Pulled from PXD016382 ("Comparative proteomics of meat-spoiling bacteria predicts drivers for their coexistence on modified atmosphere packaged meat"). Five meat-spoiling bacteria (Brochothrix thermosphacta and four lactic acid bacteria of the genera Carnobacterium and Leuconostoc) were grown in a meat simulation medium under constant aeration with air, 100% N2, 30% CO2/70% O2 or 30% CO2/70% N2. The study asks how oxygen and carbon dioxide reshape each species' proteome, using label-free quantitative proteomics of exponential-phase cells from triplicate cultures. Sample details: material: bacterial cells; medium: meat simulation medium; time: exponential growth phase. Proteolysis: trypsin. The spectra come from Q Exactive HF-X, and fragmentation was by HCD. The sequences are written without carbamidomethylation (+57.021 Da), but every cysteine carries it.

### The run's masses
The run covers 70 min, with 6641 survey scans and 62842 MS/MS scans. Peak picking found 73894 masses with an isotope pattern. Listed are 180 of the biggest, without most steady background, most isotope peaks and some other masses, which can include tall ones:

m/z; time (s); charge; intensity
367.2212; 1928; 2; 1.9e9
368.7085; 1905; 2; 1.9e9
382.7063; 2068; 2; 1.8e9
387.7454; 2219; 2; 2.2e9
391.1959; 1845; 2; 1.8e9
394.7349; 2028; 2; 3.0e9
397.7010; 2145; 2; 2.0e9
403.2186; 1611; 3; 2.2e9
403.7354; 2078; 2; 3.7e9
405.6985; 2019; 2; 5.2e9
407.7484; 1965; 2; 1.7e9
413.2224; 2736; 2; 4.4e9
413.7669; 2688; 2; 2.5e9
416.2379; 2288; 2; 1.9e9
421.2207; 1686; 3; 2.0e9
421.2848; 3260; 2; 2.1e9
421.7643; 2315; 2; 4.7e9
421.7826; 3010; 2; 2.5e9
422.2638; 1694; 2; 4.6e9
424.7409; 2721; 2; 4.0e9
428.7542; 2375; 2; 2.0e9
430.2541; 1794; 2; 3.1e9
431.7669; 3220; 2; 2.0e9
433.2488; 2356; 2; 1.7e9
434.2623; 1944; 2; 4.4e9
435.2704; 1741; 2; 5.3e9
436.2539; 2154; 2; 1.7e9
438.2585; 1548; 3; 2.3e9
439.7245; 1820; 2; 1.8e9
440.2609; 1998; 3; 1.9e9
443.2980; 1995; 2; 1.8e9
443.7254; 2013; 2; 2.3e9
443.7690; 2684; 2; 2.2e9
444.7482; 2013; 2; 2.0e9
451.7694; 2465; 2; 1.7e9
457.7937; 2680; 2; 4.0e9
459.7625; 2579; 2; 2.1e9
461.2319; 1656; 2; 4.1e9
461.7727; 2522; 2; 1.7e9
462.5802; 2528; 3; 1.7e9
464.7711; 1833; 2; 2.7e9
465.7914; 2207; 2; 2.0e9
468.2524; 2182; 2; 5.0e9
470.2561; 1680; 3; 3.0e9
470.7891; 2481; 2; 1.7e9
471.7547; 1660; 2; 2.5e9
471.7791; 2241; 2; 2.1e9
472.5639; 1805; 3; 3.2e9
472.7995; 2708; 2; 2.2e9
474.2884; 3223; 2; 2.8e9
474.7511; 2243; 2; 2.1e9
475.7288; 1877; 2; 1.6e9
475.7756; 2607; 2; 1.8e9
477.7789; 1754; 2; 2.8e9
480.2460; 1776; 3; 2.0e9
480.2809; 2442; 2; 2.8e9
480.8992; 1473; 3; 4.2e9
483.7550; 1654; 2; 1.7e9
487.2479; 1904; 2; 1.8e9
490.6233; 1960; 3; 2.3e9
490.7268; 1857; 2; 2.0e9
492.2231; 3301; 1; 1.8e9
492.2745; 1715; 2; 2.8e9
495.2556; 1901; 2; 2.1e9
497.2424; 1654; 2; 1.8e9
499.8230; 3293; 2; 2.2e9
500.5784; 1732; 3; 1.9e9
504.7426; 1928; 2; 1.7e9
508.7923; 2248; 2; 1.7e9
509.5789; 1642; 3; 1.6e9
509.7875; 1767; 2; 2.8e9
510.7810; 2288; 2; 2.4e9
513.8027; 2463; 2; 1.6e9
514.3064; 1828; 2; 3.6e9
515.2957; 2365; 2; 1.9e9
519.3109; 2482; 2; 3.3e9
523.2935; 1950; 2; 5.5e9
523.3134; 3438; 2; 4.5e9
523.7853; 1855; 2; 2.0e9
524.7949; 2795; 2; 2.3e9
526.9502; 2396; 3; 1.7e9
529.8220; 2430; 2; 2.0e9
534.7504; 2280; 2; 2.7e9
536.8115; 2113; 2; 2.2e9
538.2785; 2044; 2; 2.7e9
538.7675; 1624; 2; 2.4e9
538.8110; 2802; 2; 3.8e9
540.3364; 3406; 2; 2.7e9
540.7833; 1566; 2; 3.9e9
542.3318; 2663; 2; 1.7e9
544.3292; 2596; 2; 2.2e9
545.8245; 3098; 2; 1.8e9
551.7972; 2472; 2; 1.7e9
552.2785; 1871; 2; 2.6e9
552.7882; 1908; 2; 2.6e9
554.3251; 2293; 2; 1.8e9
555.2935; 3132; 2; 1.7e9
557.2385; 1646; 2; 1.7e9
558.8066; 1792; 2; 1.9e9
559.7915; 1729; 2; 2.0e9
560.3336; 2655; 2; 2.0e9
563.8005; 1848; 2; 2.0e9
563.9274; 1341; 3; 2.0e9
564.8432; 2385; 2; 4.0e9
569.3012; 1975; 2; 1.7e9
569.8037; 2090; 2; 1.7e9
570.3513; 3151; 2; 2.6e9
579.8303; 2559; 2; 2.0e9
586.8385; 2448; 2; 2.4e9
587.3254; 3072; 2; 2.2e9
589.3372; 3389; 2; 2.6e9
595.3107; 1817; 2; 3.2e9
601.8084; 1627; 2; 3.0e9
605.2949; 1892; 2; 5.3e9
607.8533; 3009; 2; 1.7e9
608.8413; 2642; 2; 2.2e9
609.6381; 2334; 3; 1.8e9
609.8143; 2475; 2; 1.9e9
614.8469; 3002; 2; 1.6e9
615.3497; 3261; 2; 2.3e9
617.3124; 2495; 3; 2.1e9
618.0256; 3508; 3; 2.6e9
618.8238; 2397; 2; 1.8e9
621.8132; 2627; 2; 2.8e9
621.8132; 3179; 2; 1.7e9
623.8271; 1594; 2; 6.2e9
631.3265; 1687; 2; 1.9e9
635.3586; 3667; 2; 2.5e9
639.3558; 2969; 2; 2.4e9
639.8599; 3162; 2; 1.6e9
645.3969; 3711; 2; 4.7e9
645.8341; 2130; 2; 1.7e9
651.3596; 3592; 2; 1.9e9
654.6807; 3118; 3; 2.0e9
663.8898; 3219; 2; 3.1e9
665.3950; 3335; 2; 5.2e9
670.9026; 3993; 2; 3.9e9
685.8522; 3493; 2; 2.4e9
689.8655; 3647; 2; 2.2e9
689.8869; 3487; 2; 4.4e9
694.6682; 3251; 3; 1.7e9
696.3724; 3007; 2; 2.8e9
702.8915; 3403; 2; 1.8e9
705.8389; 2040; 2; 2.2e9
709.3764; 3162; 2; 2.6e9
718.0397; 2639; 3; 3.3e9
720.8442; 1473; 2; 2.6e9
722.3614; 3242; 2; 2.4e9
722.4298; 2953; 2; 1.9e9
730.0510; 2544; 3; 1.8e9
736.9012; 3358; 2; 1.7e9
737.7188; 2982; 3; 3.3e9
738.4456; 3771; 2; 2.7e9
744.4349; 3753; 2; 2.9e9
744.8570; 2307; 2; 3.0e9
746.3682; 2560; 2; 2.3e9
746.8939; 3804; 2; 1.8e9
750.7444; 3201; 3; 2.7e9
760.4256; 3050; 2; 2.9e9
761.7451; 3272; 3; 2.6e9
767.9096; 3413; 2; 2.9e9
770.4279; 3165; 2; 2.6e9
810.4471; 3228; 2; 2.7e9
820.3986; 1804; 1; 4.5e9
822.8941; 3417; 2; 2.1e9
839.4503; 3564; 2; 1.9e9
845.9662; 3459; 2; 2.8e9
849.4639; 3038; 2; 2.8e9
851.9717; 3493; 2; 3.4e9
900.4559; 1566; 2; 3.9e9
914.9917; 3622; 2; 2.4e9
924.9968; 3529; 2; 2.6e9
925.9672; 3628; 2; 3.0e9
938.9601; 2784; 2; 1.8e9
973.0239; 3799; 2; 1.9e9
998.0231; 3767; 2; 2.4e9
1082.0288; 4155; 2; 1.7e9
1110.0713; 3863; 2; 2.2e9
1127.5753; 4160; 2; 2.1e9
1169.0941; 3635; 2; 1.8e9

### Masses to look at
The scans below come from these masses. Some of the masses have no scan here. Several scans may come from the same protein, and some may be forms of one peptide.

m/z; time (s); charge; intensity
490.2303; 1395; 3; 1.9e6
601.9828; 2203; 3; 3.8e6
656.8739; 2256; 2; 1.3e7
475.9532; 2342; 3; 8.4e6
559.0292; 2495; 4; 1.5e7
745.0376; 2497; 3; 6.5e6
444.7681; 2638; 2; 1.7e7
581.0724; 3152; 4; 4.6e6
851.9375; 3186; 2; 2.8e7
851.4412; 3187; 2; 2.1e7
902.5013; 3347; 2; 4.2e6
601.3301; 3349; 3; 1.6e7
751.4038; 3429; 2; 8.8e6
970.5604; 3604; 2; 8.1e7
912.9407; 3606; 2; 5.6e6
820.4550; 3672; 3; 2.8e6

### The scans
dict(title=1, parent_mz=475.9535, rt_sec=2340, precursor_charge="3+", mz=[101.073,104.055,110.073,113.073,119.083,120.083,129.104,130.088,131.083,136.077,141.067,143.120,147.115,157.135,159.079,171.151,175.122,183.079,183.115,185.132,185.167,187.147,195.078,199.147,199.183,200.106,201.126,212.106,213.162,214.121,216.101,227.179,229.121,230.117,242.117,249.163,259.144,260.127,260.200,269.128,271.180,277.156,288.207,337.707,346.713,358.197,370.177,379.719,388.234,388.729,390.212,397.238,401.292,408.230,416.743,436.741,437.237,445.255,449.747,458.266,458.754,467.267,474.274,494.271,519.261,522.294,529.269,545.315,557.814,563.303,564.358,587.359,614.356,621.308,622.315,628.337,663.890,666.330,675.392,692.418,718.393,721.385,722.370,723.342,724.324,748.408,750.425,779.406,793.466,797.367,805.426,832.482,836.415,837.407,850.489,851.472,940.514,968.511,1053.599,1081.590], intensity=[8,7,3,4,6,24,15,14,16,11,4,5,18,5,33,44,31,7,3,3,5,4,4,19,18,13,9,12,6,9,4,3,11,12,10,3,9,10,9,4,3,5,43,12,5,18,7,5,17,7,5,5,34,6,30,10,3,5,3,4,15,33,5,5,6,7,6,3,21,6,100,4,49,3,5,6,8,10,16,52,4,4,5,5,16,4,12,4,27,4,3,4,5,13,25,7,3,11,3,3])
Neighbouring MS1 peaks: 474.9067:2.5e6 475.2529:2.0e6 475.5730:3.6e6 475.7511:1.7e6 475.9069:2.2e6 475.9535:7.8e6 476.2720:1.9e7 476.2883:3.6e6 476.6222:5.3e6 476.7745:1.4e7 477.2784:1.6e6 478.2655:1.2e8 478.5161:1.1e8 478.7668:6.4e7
Assigned peaks:
y12++ 614.356
a2 171.151
y11++ 557.814
b2 199.147
y1 147.115
y1-H2O 129.104
y1-NH3 130.088
y2 260.200
y13++ 663.890
y10++ 522.294
Imm-M 104.055
y5 545.315
Top hit: VVLASGRPTPGMLK
Conf.: 0.99
Source protein: Cof-type HAD-IIB family hydrolase (RAK27_00215, A0AAW9K410)

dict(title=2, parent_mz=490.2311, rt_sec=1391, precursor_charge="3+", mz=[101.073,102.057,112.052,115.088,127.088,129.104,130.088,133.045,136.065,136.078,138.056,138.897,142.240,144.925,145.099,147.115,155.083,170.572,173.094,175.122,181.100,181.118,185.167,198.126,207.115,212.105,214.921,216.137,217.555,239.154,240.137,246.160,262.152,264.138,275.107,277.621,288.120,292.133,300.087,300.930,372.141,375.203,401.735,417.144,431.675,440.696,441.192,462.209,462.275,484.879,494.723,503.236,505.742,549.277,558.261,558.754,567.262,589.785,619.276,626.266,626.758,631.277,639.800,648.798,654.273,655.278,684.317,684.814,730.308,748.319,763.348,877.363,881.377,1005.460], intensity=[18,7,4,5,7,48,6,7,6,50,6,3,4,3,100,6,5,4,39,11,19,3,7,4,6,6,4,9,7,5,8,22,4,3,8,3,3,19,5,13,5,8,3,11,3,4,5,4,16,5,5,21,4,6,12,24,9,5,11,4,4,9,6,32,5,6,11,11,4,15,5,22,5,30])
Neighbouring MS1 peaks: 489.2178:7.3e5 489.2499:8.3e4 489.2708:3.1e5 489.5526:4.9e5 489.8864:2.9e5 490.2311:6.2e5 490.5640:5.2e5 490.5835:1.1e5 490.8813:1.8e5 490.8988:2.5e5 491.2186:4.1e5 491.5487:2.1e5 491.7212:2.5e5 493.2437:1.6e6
Assigned peaks:
a2 145.099
Imm-Y 136.078
b2 173.094
y10++ 648.798
y8 1005.460
y9-NH3++ 558.754
y2 246.160
y7 877.363
y8++ 503.236
internal YQ 292.133
Imm-Q 101.073
y6 748.319
y9-H2O++ 558.261
y1 175.122
y11++ 13C 684.814
y11++ 684.317
y5 619.276
y9++ 567.262
y3 375.203
Imm-E 102.057
internal YQKE 549.277
y8-NH3++ 494.723
b2-H2O 155.083
y6-H2O 730.308
internal YQ-CO 264.138
Top hit: TAYQKEEDEEAR
Conf.: 0.99
Source protein: tRNA epoxyqueuosine(34) reductase QueG (queG, A0AAW9KA88)

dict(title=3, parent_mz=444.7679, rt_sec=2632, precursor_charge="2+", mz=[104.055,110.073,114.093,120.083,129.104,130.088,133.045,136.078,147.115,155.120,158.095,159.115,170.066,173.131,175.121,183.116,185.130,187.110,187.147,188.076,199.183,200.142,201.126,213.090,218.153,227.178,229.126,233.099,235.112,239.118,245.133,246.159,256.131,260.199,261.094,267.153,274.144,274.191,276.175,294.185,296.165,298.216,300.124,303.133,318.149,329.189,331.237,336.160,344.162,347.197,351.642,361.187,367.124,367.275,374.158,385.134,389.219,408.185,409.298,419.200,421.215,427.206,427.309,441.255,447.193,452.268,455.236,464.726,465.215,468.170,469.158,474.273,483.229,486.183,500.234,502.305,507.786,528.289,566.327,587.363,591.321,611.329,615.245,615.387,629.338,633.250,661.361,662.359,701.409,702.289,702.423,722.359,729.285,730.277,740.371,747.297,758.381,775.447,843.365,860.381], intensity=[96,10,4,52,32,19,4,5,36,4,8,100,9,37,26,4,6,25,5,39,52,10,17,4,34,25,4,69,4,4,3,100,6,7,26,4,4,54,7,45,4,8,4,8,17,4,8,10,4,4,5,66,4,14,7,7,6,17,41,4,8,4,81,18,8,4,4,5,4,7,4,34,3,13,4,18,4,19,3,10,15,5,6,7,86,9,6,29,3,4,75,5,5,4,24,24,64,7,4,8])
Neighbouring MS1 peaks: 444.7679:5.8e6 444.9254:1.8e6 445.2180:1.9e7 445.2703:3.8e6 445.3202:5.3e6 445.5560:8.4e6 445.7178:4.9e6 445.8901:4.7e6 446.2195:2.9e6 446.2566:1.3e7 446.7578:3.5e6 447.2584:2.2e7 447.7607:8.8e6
Assigned peaks:
a2 199.183
Imm-F 120.083
y1 147.115
y2 218.153
y1-H2O 129.104
y6 662.359
b2 227.178
y1-NH3 130.088
y2-NH3 201.126
y5 591.321
y2-H2O 200.142
b3 298.216
y7 775.447
y5++ 296.165
y3 347.197
y3-H2O 329.189
Top hit: IIAPFEAK
Conf.: 0.85
Other possibilities: something unlisted, 0.15
Source protein: Cof-type HAD-IIB family hydrolase (RAK27_00215, A0AAW9K410)
Likely interfering peptide: CSHTFNLLDAR, 3+, precursor 445.22. Ions: y1 175.121, y2 246.159, y3 361.187, b3 385.134, y4 474.273, b4 486.183, y5 587.363, b5 633.250, b6 747.297, b7 860.381

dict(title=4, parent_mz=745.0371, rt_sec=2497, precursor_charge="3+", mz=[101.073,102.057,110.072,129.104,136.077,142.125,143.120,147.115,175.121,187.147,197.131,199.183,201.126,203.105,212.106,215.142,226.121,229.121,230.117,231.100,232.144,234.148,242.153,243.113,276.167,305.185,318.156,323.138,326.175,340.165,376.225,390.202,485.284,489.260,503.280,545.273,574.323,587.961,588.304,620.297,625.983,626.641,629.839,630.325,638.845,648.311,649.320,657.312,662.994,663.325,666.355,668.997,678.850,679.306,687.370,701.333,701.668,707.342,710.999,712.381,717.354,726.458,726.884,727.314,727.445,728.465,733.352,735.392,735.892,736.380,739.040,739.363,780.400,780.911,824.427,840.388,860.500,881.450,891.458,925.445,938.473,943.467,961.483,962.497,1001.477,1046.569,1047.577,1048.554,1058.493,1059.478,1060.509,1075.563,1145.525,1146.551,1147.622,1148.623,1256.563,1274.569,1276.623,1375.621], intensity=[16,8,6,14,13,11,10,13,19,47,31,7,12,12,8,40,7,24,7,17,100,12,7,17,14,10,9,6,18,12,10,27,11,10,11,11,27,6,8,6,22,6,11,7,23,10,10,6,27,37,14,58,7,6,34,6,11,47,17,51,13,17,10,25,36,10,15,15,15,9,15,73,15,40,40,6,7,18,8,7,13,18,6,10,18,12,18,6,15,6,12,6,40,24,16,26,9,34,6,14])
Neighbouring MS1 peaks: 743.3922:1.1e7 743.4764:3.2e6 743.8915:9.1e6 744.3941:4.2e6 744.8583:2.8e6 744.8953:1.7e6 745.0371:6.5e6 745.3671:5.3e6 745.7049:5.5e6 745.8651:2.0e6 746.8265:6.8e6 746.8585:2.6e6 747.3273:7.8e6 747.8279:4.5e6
Assigned peaks:
y2 232.144
precursor-NH3+++ 739.363
y17+++ 668.997
y12++ 712.381
y18+++ 707.342
y13++ 780.911
y14++ 824.427
y10++ 574.323
b2 229.121
y11++ 638.845
y16+++ 625.983
y1 175.121
b17++ 1001.477
y15++ 881.450
precursor-H2O+++ 739.040
Imm-Y 136.077
y16++ 938.473
a2 201.126
y18++ 1060.509
y5 545.273
y11-H2O++ 629.839
b11 1256.563
Imm-E 102.057
Imm-H 110.072
Top hit: IDENNSHFEGIYIRPTN(+0.98)GR
Conf.: 0.99
Source protein: 3-keto-disaccharide hydrolase domain-containing protein (RAK27_09725, A0AAW9JTQ1)

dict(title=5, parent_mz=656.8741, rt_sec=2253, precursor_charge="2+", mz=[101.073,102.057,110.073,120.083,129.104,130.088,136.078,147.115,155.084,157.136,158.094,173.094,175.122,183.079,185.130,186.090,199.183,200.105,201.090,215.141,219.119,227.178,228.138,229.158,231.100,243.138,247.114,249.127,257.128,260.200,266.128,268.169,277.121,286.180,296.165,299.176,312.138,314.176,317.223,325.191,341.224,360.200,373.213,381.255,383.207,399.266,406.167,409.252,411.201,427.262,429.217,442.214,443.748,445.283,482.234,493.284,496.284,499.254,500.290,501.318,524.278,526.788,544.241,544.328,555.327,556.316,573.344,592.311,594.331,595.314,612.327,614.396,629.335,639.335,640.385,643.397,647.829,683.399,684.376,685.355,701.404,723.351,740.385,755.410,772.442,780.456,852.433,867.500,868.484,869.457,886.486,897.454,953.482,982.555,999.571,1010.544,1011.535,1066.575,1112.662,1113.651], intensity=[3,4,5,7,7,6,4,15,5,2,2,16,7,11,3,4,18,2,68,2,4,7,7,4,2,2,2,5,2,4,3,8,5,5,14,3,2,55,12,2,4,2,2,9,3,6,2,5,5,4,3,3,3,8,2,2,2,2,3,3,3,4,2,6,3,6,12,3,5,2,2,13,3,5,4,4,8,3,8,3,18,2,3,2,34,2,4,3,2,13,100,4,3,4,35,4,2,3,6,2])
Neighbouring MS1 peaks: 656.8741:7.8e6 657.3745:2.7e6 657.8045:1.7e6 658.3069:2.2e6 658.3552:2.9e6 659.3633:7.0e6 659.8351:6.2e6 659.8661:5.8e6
Assigned peaks:
y8 886.486
b2 201.090
b3 314.176
y9 999.571
y7 772.442
internal LI-CO 199.183
y6 701.404
a2 173.094
y1 147.115
b3-H2O 296.165
y8-NH3 869.457
y3 317.223
y5 573.344
b2-H2O 183.079
y4 445.283
y6-NH3 684.376
internal IN 228.138
internal LI 227.178
y1-H2O 129.104
y10 1112.662
y5-NH3 556.316
a4 399.266
y1-NH3 130.088
b6-H2O 594.331
b4-H2O 409.252
a3 286.180
internal NA 186.090
b4 427.262
internal LIN 341.224
a1 102.057
y2 260.200
internal INA 299.176
b5-NH3 524.278
internal AL 185.130
y9++ 500.290
y8++ 443.748
Imm-Q 101.073
internal NAQQ 442.214
internal QQ 257.128
b6-NH3 595.314
internal AL-CO 157.136
internal AQ 200.105
internal NA-CO 158.094
y7-NH3 755.410
Top hit: EALINAQQQGIK
Conf.: 0.99
Source protein: Cof-type HAD-IIB family hydrolase (RAK27_00215, A0AAW9K410)

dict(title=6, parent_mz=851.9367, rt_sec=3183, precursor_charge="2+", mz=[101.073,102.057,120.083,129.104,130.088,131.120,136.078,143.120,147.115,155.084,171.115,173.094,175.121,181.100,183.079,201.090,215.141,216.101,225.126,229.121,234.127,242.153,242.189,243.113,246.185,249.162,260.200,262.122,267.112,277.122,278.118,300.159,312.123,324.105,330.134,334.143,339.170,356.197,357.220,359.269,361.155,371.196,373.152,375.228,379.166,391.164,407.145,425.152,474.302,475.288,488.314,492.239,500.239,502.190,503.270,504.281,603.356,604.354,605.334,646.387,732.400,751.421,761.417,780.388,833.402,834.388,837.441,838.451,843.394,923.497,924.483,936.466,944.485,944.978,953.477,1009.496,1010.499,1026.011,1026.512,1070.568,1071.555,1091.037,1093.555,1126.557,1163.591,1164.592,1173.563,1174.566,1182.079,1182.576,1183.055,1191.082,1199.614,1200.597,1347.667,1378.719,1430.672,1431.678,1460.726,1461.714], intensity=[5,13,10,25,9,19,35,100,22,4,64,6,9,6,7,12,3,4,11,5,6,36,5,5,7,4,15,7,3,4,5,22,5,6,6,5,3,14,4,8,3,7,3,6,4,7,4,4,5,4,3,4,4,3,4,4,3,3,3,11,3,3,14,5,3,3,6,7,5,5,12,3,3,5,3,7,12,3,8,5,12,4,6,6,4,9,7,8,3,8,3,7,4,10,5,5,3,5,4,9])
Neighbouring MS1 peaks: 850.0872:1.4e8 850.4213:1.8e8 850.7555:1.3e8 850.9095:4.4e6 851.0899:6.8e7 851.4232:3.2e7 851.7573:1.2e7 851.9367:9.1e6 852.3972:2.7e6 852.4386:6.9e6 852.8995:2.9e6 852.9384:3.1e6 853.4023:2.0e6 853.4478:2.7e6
Assigned peaks:
b2 242.153
Imm-Y 136.078
y1-H2O 129.104
y1 147.115
y7 761.417
b3 356.197
Imm-E 102.057
y8 924.483
y9 1071.555
b2-NH3 225.126
y6 646.387
y10 1200.597
Imm-F 120.083
y1-NH3 130.088
y12 1461.714
y10-H2O 1182.576
internal NFE 391.164
y2 246.185
y3 375.228
y11 1347.667
Imm-Q 101.073
y3-H2O 357.220
b4 503.270
y4 488.314
b3-NH3 339.170
Top hit: LQNFEFYN(+0.98)GTIEVK
Conf.: 0.99
Source protein: 3-keto-disaccharide hydrolase domain-containing protein (RAK27_09725, A0AAW9JTQ1)

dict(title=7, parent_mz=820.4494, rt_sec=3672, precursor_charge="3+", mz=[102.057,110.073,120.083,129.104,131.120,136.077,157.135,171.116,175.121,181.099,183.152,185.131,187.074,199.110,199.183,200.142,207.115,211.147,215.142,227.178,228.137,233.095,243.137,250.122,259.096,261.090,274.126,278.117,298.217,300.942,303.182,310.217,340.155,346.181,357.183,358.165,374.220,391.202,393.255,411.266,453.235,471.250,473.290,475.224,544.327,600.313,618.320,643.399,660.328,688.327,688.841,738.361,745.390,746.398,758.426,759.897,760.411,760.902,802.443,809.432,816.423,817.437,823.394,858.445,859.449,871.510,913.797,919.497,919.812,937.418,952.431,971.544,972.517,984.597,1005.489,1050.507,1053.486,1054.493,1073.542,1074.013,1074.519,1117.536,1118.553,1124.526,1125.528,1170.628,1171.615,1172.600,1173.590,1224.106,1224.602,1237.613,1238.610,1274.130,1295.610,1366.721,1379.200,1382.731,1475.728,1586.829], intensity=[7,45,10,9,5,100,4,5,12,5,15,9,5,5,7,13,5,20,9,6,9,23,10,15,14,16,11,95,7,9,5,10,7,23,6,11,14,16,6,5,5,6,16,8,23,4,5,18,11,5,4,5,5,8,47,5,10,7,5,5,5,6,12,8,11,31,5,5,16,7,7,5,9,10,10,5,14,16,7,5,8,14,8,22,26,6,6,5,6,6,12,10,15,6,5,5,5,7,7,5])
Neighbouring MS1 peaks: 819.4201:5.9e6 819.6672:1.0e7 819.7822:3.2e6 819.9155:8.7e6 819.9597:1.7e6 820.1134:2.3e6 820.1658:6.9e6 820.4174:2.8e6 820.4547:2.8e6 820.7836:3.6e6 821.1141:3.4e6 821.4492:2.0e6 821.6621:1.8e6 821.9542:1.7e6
Assigned peaks:
y7 758.426
y8 871.510
y5 544.327
y6 643.399
y4 473.290
y3 374.220
b2 259.096
y1 175.121
b3 358.165
Imm-F 120.083
y9 984.597
b3-H2O 340.155
b13 1475.728
a1 102.057
b4 471.250
y2 303.182
b5 618.320
b13++ 738.361
b5-H2O 600.313
Top hit: EEVLFKPMVDTGELIDVAVAQR
Conf.: 0.90
Source protein: tRNA epoxyqueuosine(34) reductase QueG (queG, A0AAW9KA88)

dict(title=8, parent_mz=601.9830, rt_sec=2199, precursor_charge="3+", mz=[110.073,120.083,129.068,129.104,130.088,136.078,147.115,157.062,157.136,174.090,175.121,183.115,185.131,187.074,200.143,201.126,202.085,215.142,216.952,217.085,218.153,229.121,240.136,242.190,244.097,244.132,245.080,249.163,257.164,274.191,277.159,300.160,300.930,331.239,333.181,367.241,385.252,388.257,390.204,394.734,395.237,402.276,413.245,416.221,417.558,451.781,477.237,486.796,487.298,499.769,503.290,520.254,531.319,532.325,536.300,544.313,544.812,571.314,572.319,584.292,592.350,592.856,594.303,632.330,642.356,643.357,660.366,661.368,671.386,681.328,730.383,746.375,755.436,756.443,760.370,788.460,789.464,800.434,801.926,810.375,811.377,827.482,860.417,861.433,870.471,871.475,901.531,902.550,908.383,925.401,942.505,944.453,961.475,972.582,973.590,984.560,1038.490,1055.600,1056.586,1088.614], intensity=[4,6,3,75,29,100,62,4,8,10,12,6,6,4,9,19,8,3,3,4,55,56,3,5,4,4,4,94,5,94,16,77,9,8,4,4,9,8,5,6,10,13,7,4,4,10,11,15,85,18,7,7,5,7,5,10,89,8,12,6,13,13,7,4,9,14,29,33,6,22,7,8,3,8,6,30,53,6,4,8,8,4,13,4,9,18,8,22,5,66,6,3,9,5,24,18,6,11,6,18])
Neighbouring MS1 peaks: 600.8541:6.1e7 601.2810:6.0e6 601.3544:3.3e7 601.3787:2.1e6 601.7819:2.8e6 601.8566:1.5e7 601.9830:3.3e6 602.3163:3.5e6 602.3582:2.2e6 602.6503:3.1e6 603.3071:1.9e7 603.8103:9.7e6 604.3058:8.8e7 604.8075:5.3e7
Assigned peaks:
y1-H2O 129.104
y1 147.115
y2 218.153
y1-NH3 130.088
y2-NH3 201.126
y8 860.417
a2 174.090
y9 961.475
y2-H2O 200.143
b2 202.085
y7 746.375
y4 388.257
y3 331.239
y5 503.290
b7 730.383
y6 632.330
y15++ 801.926
y9-NH3 944.453
Top hit: NSADKITLTNNEDGIAK
Conf.: 0.90
Source protein: Cof-type HAD-IIB family hydrolase (RAK27_00215, A0AAW9K410)
Likely interfering peptide: IDALKEEALAK, 2+, precursor 600.85. Ions: b2 229.121, b3 300.160, y4 402.276, b4 413.245, y5 531.319, y6 660.366, y7 788.460, b8 870.471, y9 972.582

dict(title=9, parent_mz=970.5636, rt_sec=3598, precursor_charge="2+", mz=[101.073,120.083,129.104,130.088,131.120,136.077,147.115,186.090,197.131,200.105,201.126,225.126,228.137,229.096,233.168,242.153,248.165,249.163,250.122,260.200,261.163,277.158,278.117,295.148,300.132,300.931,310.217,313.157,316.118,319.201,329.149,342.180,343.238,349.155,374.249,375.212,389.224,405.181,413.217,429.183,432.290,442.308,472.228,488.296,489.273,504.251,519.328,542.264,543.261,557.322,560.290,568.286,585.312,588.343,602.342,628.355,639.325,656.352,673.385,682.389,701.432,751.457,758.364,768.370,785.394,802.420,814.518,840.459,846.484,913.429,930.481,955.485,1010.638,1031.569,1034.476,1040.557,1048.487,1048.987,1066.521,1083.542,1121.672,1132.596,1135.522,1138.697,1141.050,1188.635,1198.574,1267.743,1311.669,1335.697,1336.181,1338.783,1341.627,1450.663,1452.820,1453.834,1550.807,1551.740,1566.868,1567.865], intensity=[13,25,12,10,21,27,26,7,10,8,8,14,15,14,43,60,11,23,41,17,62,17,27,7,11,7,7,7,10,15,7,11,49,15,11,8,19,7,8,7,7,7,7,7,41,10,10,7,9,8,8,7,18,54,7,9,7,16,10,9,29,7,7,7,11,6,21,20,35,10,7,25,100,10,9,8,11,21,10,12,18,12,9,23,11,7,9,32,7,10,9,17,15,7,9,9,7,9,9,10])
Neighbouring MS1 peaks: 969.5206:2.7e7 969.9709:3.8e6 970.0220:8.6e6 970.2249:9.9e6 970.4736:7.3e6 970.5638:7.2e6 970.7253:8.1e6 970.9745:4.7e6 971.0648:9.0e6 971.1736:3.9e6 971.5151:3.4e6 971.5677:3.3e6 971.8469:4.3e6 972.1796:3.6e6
Assigned peaks:
y9 1010.638
b2 261.163
y5 588.343
a2 233.168
y4 489.273
y11 1267.743
y6 701.432
y1 147.115
Imm-F 120.083
y10 1138.697
y7 814.518
y10-NH3 1121.672
b5-NH3 585.312
y2 260.200
y12 1338.783
b6-NH3 656.352
internal LN 228.137
internal NN 229.096
Imm-Q 101.073
y1-H2O 129.104
internal LNN 342.180
internal NNA 300.132
b3 374.249
b7-NH3 785.394
internal PV 197.131
y1-NH3 130.088
y14 13C 1567.865
y13 13C 1453.834
y13 1452.820
y14 1566.868
internal LNNA 413.217
b8 930.481
internal PVL 310.217
b5 602.342
internal AEQ 329.149
internal NA 186.090
b4 488.296
b7 802.420
Top hit: LFLNNAEQPVLIVNDLK
Conf.: 0.99
Source protein: 3-keto-disaccharide hydrolase domain-containing protein (RAK27_09725, A0AAW9JTQ1)

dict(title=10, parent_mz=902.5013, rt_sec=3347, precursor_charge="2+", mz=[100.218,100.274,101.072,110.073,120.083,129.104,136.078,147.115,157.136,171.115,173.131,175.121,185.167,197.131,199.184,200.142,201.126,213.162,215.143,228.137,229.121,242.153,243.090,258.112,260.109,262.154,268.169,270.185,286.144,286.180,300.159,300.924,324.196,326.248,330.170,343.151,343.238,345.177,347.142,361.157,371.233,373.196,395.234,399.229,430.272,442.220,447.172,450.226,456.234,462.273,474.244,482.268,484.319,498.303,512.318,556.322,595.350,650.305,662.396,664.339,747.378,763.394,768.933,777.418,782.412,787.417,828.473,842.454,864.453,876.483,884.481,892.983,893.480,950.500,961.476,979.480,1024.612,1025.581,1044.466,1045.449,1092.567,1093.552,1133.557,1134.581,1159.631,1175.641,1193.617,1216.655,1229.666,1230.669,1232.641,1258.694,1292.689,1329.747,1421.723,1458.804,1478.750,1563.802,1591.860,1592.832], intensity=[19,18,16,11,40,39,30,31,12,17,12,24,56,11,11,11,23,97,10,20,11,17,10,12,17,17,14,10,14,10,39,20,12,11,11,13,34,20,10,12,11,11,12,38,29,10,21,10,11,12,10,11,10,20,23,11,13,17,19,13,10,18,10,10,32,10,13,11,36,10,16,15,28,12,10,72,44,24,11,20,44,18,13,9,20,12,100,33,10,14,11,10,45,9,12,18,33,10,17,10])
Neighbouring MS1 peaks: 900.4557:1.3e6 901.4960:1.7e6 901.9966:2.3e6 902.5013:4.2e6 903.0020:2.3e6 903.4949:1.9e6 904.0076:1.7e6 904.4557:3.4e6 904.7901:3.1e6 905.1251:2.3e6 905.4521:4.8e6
Assigned peaks:
y11 1193.617
b2 213.162
y9 979.480
a2 185.167
y12 1292.689
y10 1092.567
internal LGE 300.159
internal VLGE 399.229
y8 864.453
y14 1478.750
y1 175.121
b5 512.318
y6 662.396
y2 262.154
internal GEV 286.144
y13 1421.723
y4 462.273
b3 326.248
internal EVT 330.170
a5 484.319
internal VLG 270.185
y15-H2O++ 787.417
y7 777.418
y9-H2O 961.476
Top hit: IVLGEVTLDSDSLTVSR
Conf.: 0.99
Source protein: Heme response regulator HssR (RAK27_14855, A0AAW9K5T0)

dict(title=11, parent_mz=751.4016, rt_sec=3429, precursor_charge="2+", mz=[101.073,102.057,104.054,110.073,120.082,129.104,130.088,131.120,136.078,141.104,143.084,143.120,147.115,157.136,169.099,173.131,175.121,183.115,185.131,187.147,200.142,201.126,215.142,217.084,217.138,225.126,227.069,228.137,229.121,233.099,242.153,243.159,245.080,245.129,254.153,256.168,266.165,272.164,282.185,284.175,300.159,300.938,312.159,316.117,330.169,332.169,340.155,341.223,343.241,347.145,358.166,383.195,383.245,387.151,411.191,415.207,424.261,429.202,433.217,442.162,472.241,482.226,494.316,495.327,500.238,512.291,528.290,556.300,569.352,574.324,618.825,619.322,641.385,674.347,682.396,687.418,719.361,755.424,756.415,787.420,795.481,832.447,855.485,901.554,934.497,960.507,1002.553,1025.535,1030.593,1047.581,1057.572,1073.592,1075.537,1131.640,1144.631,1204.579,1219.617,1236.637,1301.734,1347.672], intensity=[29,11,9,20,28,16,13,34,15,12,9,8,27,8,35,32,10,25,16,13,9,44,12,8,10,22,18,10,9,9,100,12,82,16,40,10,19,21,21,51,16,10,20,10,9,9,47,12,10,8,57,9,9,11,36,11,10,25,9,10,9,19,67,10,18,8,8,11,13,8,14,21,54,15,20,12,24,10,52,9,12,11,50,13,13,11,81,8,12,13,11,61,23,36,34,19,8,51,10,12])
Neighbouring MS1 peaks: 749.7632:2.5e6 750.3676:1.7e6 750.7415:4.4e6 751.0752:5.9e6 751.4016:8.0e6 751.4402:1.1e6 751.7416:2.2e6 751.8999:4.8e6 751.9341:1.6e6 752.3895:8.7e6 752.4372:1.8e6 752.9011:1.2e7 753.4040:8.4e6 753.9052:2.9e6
Assigned peaks:
b2 245.080
y8 1002.553
y4 494.316
y9 1073.592
b3 358.166
y5 641.385
y6 756.415
y2 284.175
y7 855.485
b3-H2O 340.155
internal DL-CO 201.126
b4-H2O 411.191
y10 1144.631
Imm-F 120.082
y1 147.115
b4 429.202
Imm-H 110.073
y2-H2O 266.165
b5-H2O 482.226
b5 500.238
b2-H2O 227.069
internal DLA 300.159
y1-H2O 129.104
internal LA 185.131
y1-NH3 130.088
a1 102.057
internal LAA 256.168
a3 330.169
internal AA 143.084
internal AFVD 433.217
internal DL 229.121
y9-H2O++ 528.290
a2 217.084
internal LA-CO 157.136
Top hit: EDLAAFVDFPLHK
Conf.: 0.99
Source protein: Cof-type HAD-IIB family hydrolase (RAK27_00215, A0AAW9K410)
Likely interfering peptide: LQVTVMTIQPNDDIGLEVHK, 3+, precursor 750.74. Ions: b2 242.153, b3 341.223, y3 383.245, y4 512.291, y6 682.396, y7 795.481, y9 1025.535, y11 1236.637

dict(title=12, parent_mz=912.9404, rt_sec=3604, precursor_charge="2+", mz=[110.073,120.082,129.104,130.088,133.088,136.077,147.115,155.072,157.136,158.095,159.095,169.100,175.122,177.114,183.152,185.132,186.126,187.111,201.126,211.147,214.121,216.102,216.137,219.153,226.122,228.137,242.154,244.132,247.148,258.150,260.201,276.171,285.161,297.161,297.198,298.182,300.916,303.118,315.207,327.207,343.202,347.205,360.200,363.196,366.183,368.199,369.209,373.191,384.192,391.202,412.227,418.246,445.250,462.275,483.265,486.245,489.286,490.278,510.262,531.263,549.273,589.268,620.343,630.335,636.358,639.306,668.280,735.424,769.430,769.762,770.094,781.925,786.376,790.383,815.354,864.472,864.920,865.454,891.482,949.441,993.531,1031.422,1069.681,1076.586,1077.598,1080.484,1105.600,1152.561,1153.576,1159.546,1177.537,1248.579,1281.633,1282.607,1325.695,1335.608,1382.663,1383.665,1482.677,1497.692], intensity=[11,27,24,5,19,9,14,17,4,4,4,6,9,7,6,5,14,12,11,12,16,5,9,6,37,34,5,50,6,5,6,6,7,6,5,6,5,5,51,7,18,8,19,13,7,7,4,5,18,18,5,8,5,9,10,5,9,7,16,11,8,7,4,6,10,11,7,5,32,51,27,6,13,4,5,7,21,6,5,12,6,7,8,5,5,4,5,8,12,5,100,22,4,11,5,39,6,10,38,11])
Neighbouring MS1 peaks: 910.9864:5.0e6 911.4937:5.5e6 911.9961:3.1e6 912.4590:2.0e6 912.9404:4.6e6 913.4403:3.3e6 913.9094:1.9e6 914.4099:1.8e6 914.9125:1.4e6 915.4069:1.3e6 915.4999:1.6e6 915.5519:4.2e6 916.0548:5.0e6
Assigned peaks:
y9 1177.537
a4 315.207
b3 244.132
y11 1335.608
y12 1482.677
b3-H2O 226.122
Imm-F 120.082
y1-H2O 129.104
y10 1248.579
internal SGVF 391.202
b4 343.202
y4 510.262
y1 147.115
y3 363.196
y6 786.376
b2 187.111
y7 949.441
y5 639.306
Imm-Y 136.077
a3 216.137
y9++ 589.268
internal PMYFE 668.280
b7-H2O 630.335
b2-H2O 169.100
y1-NH3 130.088
internal PMYFEF 815.354
y8 1080.484
Top hit: VSGVFSAPMYFEFTDK
Conf.: 0.99
Source protein: Cof-type HAD-IIB family hydrolase (RAK27_00215, A0AAW9K410)

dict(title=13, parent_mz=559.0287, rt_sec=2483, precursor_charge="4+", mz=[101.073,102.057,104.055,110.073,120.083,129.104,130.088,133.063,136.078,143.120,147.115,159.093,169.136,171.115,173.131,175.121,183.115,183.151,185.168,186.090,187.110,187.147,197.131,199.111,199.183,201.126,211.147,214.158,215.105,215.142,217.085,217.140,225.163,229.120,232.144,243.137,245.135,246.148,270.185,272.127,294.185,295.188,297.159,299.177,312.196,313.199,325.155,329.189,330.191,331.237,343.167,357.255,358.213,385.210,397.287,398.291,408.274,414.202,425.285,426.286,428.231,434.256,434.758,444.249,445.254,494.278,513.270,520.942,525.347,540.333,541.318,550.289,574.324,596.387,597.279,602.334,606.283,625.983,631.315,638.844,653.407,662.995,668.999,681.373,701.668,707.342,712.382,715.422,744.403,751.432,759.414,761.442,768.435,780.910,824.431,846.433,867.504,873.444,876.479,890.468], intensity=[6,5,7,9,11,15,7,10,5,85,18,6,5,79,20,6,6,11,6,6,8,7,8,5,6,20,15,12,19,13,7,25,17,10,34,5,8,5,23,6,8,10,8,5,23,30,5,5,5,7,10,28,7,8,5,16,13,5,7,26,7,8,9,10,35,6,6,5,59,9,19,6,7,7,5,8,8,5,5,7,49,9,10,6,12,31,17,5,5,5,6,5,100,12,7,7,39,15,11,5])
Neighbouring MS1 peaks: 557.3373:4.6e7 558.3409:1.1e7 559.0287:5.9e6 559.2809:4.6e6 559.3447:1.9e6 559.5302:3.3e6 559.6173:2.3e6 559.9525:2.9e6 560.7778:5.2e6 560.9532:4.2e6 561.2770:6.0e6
The same neutral mass as scan 4, in a different charge state and at about the same time. Recurring here: that scan's y10++, y11++, y12++, y13++, y14++, y16+++, y17+++ and y18+++.
Assigned peaks:
y2 232.144
y18+++ 707.342
a2 201.126
y12++ 712.382
y13++ 780.910
Imm-F 120.083
b2 229.120
y17+++ 668.999
Imm-H 110.073
y14++ 824.431
y10++ 574.324
y11++ 638.844
y1 175.121
y16+++ 625.983
Imm-E 102.057
Imm-Y 136.078
y13+++ 520.942
Top hit: IDENNSHFEGIYIRPTN(+0.98)GR
Conf.: 0.80
Other possibilities: something unlisted, 0.20
Source protein: 3-keto-disaccharide hydrolase domain-containing protein (RAK27_09725, A0AAW9JTQ1), if the peptide is right

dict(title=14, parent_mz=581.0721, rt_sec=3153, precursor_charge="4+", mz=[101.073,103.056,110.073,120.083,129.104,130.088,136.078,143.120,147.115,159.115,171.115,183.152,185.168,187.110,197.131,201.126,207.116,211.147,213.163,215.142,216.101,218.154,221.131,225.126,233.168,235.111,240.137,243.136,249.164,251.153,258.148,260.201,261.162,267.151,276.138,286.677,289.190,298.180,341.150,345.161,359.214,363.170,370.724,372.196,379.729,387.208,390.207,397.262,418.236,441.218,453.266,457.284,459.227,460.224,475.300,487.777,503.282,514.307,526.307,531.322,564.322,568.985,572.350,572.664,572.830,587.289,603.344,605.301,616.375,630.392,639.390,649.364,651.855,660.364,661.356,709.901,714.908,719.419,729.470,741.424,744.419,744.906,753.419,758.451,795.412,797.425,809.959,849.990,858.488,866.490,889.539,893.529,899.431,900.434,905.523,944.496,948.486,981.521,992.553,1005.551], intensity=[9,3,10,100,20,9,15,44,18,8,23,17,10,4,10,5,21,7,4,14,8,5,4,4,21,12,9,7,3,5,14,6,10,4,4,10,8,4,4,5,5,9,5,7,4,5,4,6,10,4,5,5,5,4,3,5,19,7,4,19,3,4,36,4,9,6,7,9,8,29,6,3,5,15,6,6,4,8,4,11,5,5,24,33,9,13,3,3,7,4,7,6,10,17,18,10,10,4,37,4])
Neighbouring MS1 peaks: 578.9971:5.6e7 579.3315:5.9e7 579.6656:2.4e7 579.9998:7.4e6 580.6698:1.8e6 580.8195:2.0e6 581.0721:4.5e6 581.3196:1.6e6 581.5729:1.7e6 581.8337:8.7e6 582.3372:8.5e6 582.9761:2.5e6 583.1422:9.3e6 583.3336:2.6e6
Assigned peaks:
Imm-F 120.083
y13++ 753.419
y1-H2O 129.104
y1 147.115
y11++ 660.364
a2 215.142
b7-H2O 797.425
Imm-H 110.073
Imm-Q 101.073
internal FSQ 363.170
b5 605.301
y1-NH3 130.088
b2 243.136
y15++ 858.488
b3-H2O 372.196
y10++ 603.344
y7 889.539
y12++ 709.901
y5 639.390
y3 397.262
b5-H2O 587.289
y2 260.201
internal FSQ-H2O 345.161
y13-NH3++ 744.906
y11-NH3++ 651.855
y13-H2O++ 744.419
b4-H2O 459.227
y15+++ 572.664
internal PLS 298.180
internal FSQP 460.224
y4 526.307
b2-H2O 225.126
b3 390.207
y14++ 809.959
Top hit: ELFSQPLSVNTSQHILEHLK as its M+1 isotope
Conf.: 0.99
Source protein: Cof-type HAD-IIB family hydrolase (RAK27_00215, A0AAW9K410)

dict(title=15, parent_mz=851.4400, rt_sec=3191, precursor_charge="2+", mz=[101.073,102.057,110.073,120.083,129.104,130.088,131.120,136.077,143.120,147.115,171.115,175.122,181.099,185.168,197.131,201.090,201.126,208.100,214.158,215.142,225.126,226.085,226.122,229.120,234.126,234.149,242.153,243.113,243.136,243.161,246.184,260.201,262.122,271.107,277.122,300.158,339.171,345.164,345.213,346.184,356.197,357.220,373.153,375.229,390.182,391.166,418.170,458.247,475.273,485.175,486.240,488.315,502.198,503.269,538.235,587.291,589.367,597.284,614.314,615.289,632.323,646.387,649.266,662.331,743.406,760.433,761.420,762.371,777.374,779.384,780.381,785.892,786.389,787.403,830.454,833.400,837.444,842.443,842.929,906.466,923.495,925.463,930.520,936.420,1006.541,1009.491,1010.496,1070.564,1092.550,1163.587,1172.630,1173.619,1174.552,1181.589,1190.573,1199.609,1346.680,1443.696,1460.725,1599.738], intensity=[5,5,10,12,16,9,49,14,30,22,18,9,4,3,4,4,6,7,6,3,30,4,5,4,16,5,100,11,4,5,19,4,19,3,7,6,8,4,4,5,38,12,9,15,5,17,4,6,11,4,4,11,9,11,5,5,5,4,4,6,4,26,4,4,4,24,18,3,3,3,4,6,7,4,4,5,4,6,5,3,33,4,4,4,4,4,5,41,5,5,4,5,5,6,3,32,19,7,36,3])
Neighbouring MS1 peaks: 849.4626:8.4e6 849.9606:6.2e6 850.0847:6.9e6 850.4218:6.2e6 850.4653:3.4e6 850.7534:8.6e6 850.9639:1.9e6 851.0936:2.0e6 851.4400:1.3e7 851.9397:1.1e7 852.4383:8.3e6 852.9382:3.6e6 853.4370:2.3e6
Against scan 6, this peptide measures about 0.99 Da lighter. Recurring here: that scan's b2, b3, b4, y1, y2, y3, y4 and y6. Moved by the same mass: scan 6's y7 to 760.433, y8 to 923.495, y9 to 1070.564, y10 to 1199.609, y11 to 1346.680.
Assigned peaks:
b2 242.153
y9 1070.564
b3 356.197
y12 1460.725
y8 923.495
y10 1199.609
b2-NH3 225.126
y6 646.387
y7 760.433
y1 147.115
internal NF 262.122
y11 1346.680
y2 246.184
internal NFE 391.166
internal NF-CO 234.126
y1-H2O 129.104
y3 375.229
Imm-Y 136.077
Imm-F 120.083
y3-H2O 357.220
y4 488.315
a4 475.273
b4 503.269
internal QN 243.113
internal NFE-H2O 373.153
y1-NH3 130.088
b3-NH3 339.171
y13-NH3++ 786.389
internal FE 277.122
y12-NH3 1443.696
y10-H2O 1181.589
b5-NH3 615.289
a2 214.158
internal EV-CO 201.126
y13-H2O++ 785.892
internal QNF 390.182
y5 589.367
Imm-Q 101.073
precursor-NH3++ 842.929
internal NFEF 538.235
Imm-E 102.057
internal EV 229.120
internal TI-H2O 197.131
y7-NH3 743.406
b4-NH3 486.240
internal IE 243.136
y8-NH3 906.466
internal TI 215.142
b6 779.384
Top hit: LQNFEFYNGTIEVK
Conf.: 0.99
Source protein: 3-keto-disaccharide hydrolase domain-containing protein (RAK27_09725, A0AAW9JTQ1)

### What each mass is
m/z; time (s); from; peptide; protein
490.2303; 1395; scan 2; TAYQKEEDEEAR; queG
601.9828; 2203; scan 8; NSADKITLTNNEDGIAK; Cof-type HAD-IIB family hydrolase (A0AAW9K410)
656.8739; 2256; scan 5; EALINAQQQGIK; Cof-type HAD-IIB family hydrolase (A0AAW9K410)
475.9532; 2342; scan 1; VVLASGRPTPGMLK; Cof-type HAD-IIB family hydrolase (A0AAW9K410)
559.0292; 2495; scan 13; IDENNSHFEGIYIRPTN(+0.98)GR (uncertain); 3-keto-disaccharide hydrolase domain-containing protein (A0AAW9JTQ1), if the peptide is right
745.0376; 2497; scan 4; IDENNSHFEGIYIRPTN(+0.98)GR; 3-keto-disaccharide hydrolase domain-containing protein (A0AAW9JTQ1)
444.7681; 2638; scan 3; IIAPFEAK; Cof-type HAD-IIB family hydrolase (A0AAW9K410)
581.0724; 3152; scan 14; ELFSQPLSVNTSQHILEHLK as its M+1 isotope; Cof-type HAD-IIB family hydrolase (A0AAW9K410)
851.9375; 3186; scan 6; LQNFEFYN(+0.98)GTIEVK; 3-keto-disaccharide hydrolase domain-containing protein (A0AAW9JTQ1)
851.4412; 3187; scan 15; LQNFEFYNGTIEVK; 3-keto-disaccharide hydrolase domain-containing protein (A0AAW9JTQ1)
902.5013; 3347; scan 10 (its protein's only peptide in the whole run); IVLGEVTLDSDSLTVSR; Heme response regulator HssR (A0AAW9K5T0) (rests on one peptide)
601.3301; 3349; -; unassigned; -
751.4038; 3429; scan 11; EDLAAFVDFPLHK; Cof-type HAD-IIB family hydrolase (A0AAW9K410)
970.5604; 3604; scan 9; LFLNNAEQPVLIVNDLK; 3-keto-disaccharide hydrolase domain-containing protein (A0AAW9JTQ1)
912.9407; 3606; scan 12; VSGVFSAPMYFEFTDK; Cof-type HAD-IIB family hydrolase (A0AAW9K410)
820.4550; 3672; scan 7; EEVLFKPMVDTGELIDVAVAQR; queG

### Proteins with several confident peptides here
- Scans 1, 3, 5, 8, 11, 12 and 14: 7 peptides of Cof-type HAD-IIB family hydrolase (RAK27_00215, A0AAW9K410). These scans cover residues 27-52, 82-101, 152-164, 181-204 and 257-273 of its 279 residues.
- Scans 2 and 7: 2 peptides of tRNA epoxyqueuosine(34) reductase QueG (queG, A0AAW9KA88). These scans cover residues 128-149 and 360-371 of its 386 residues.
- Scans 4, 6, 9 and 15: 3 peptides of 3-keto-disaccharide hydrolase domain-containing protein (RAK27_09725, A0AAW9JTQ1). These scans cover residues 48-61, 84-102 and 159-175 of its 204 residues. Scan 13 may belong here too.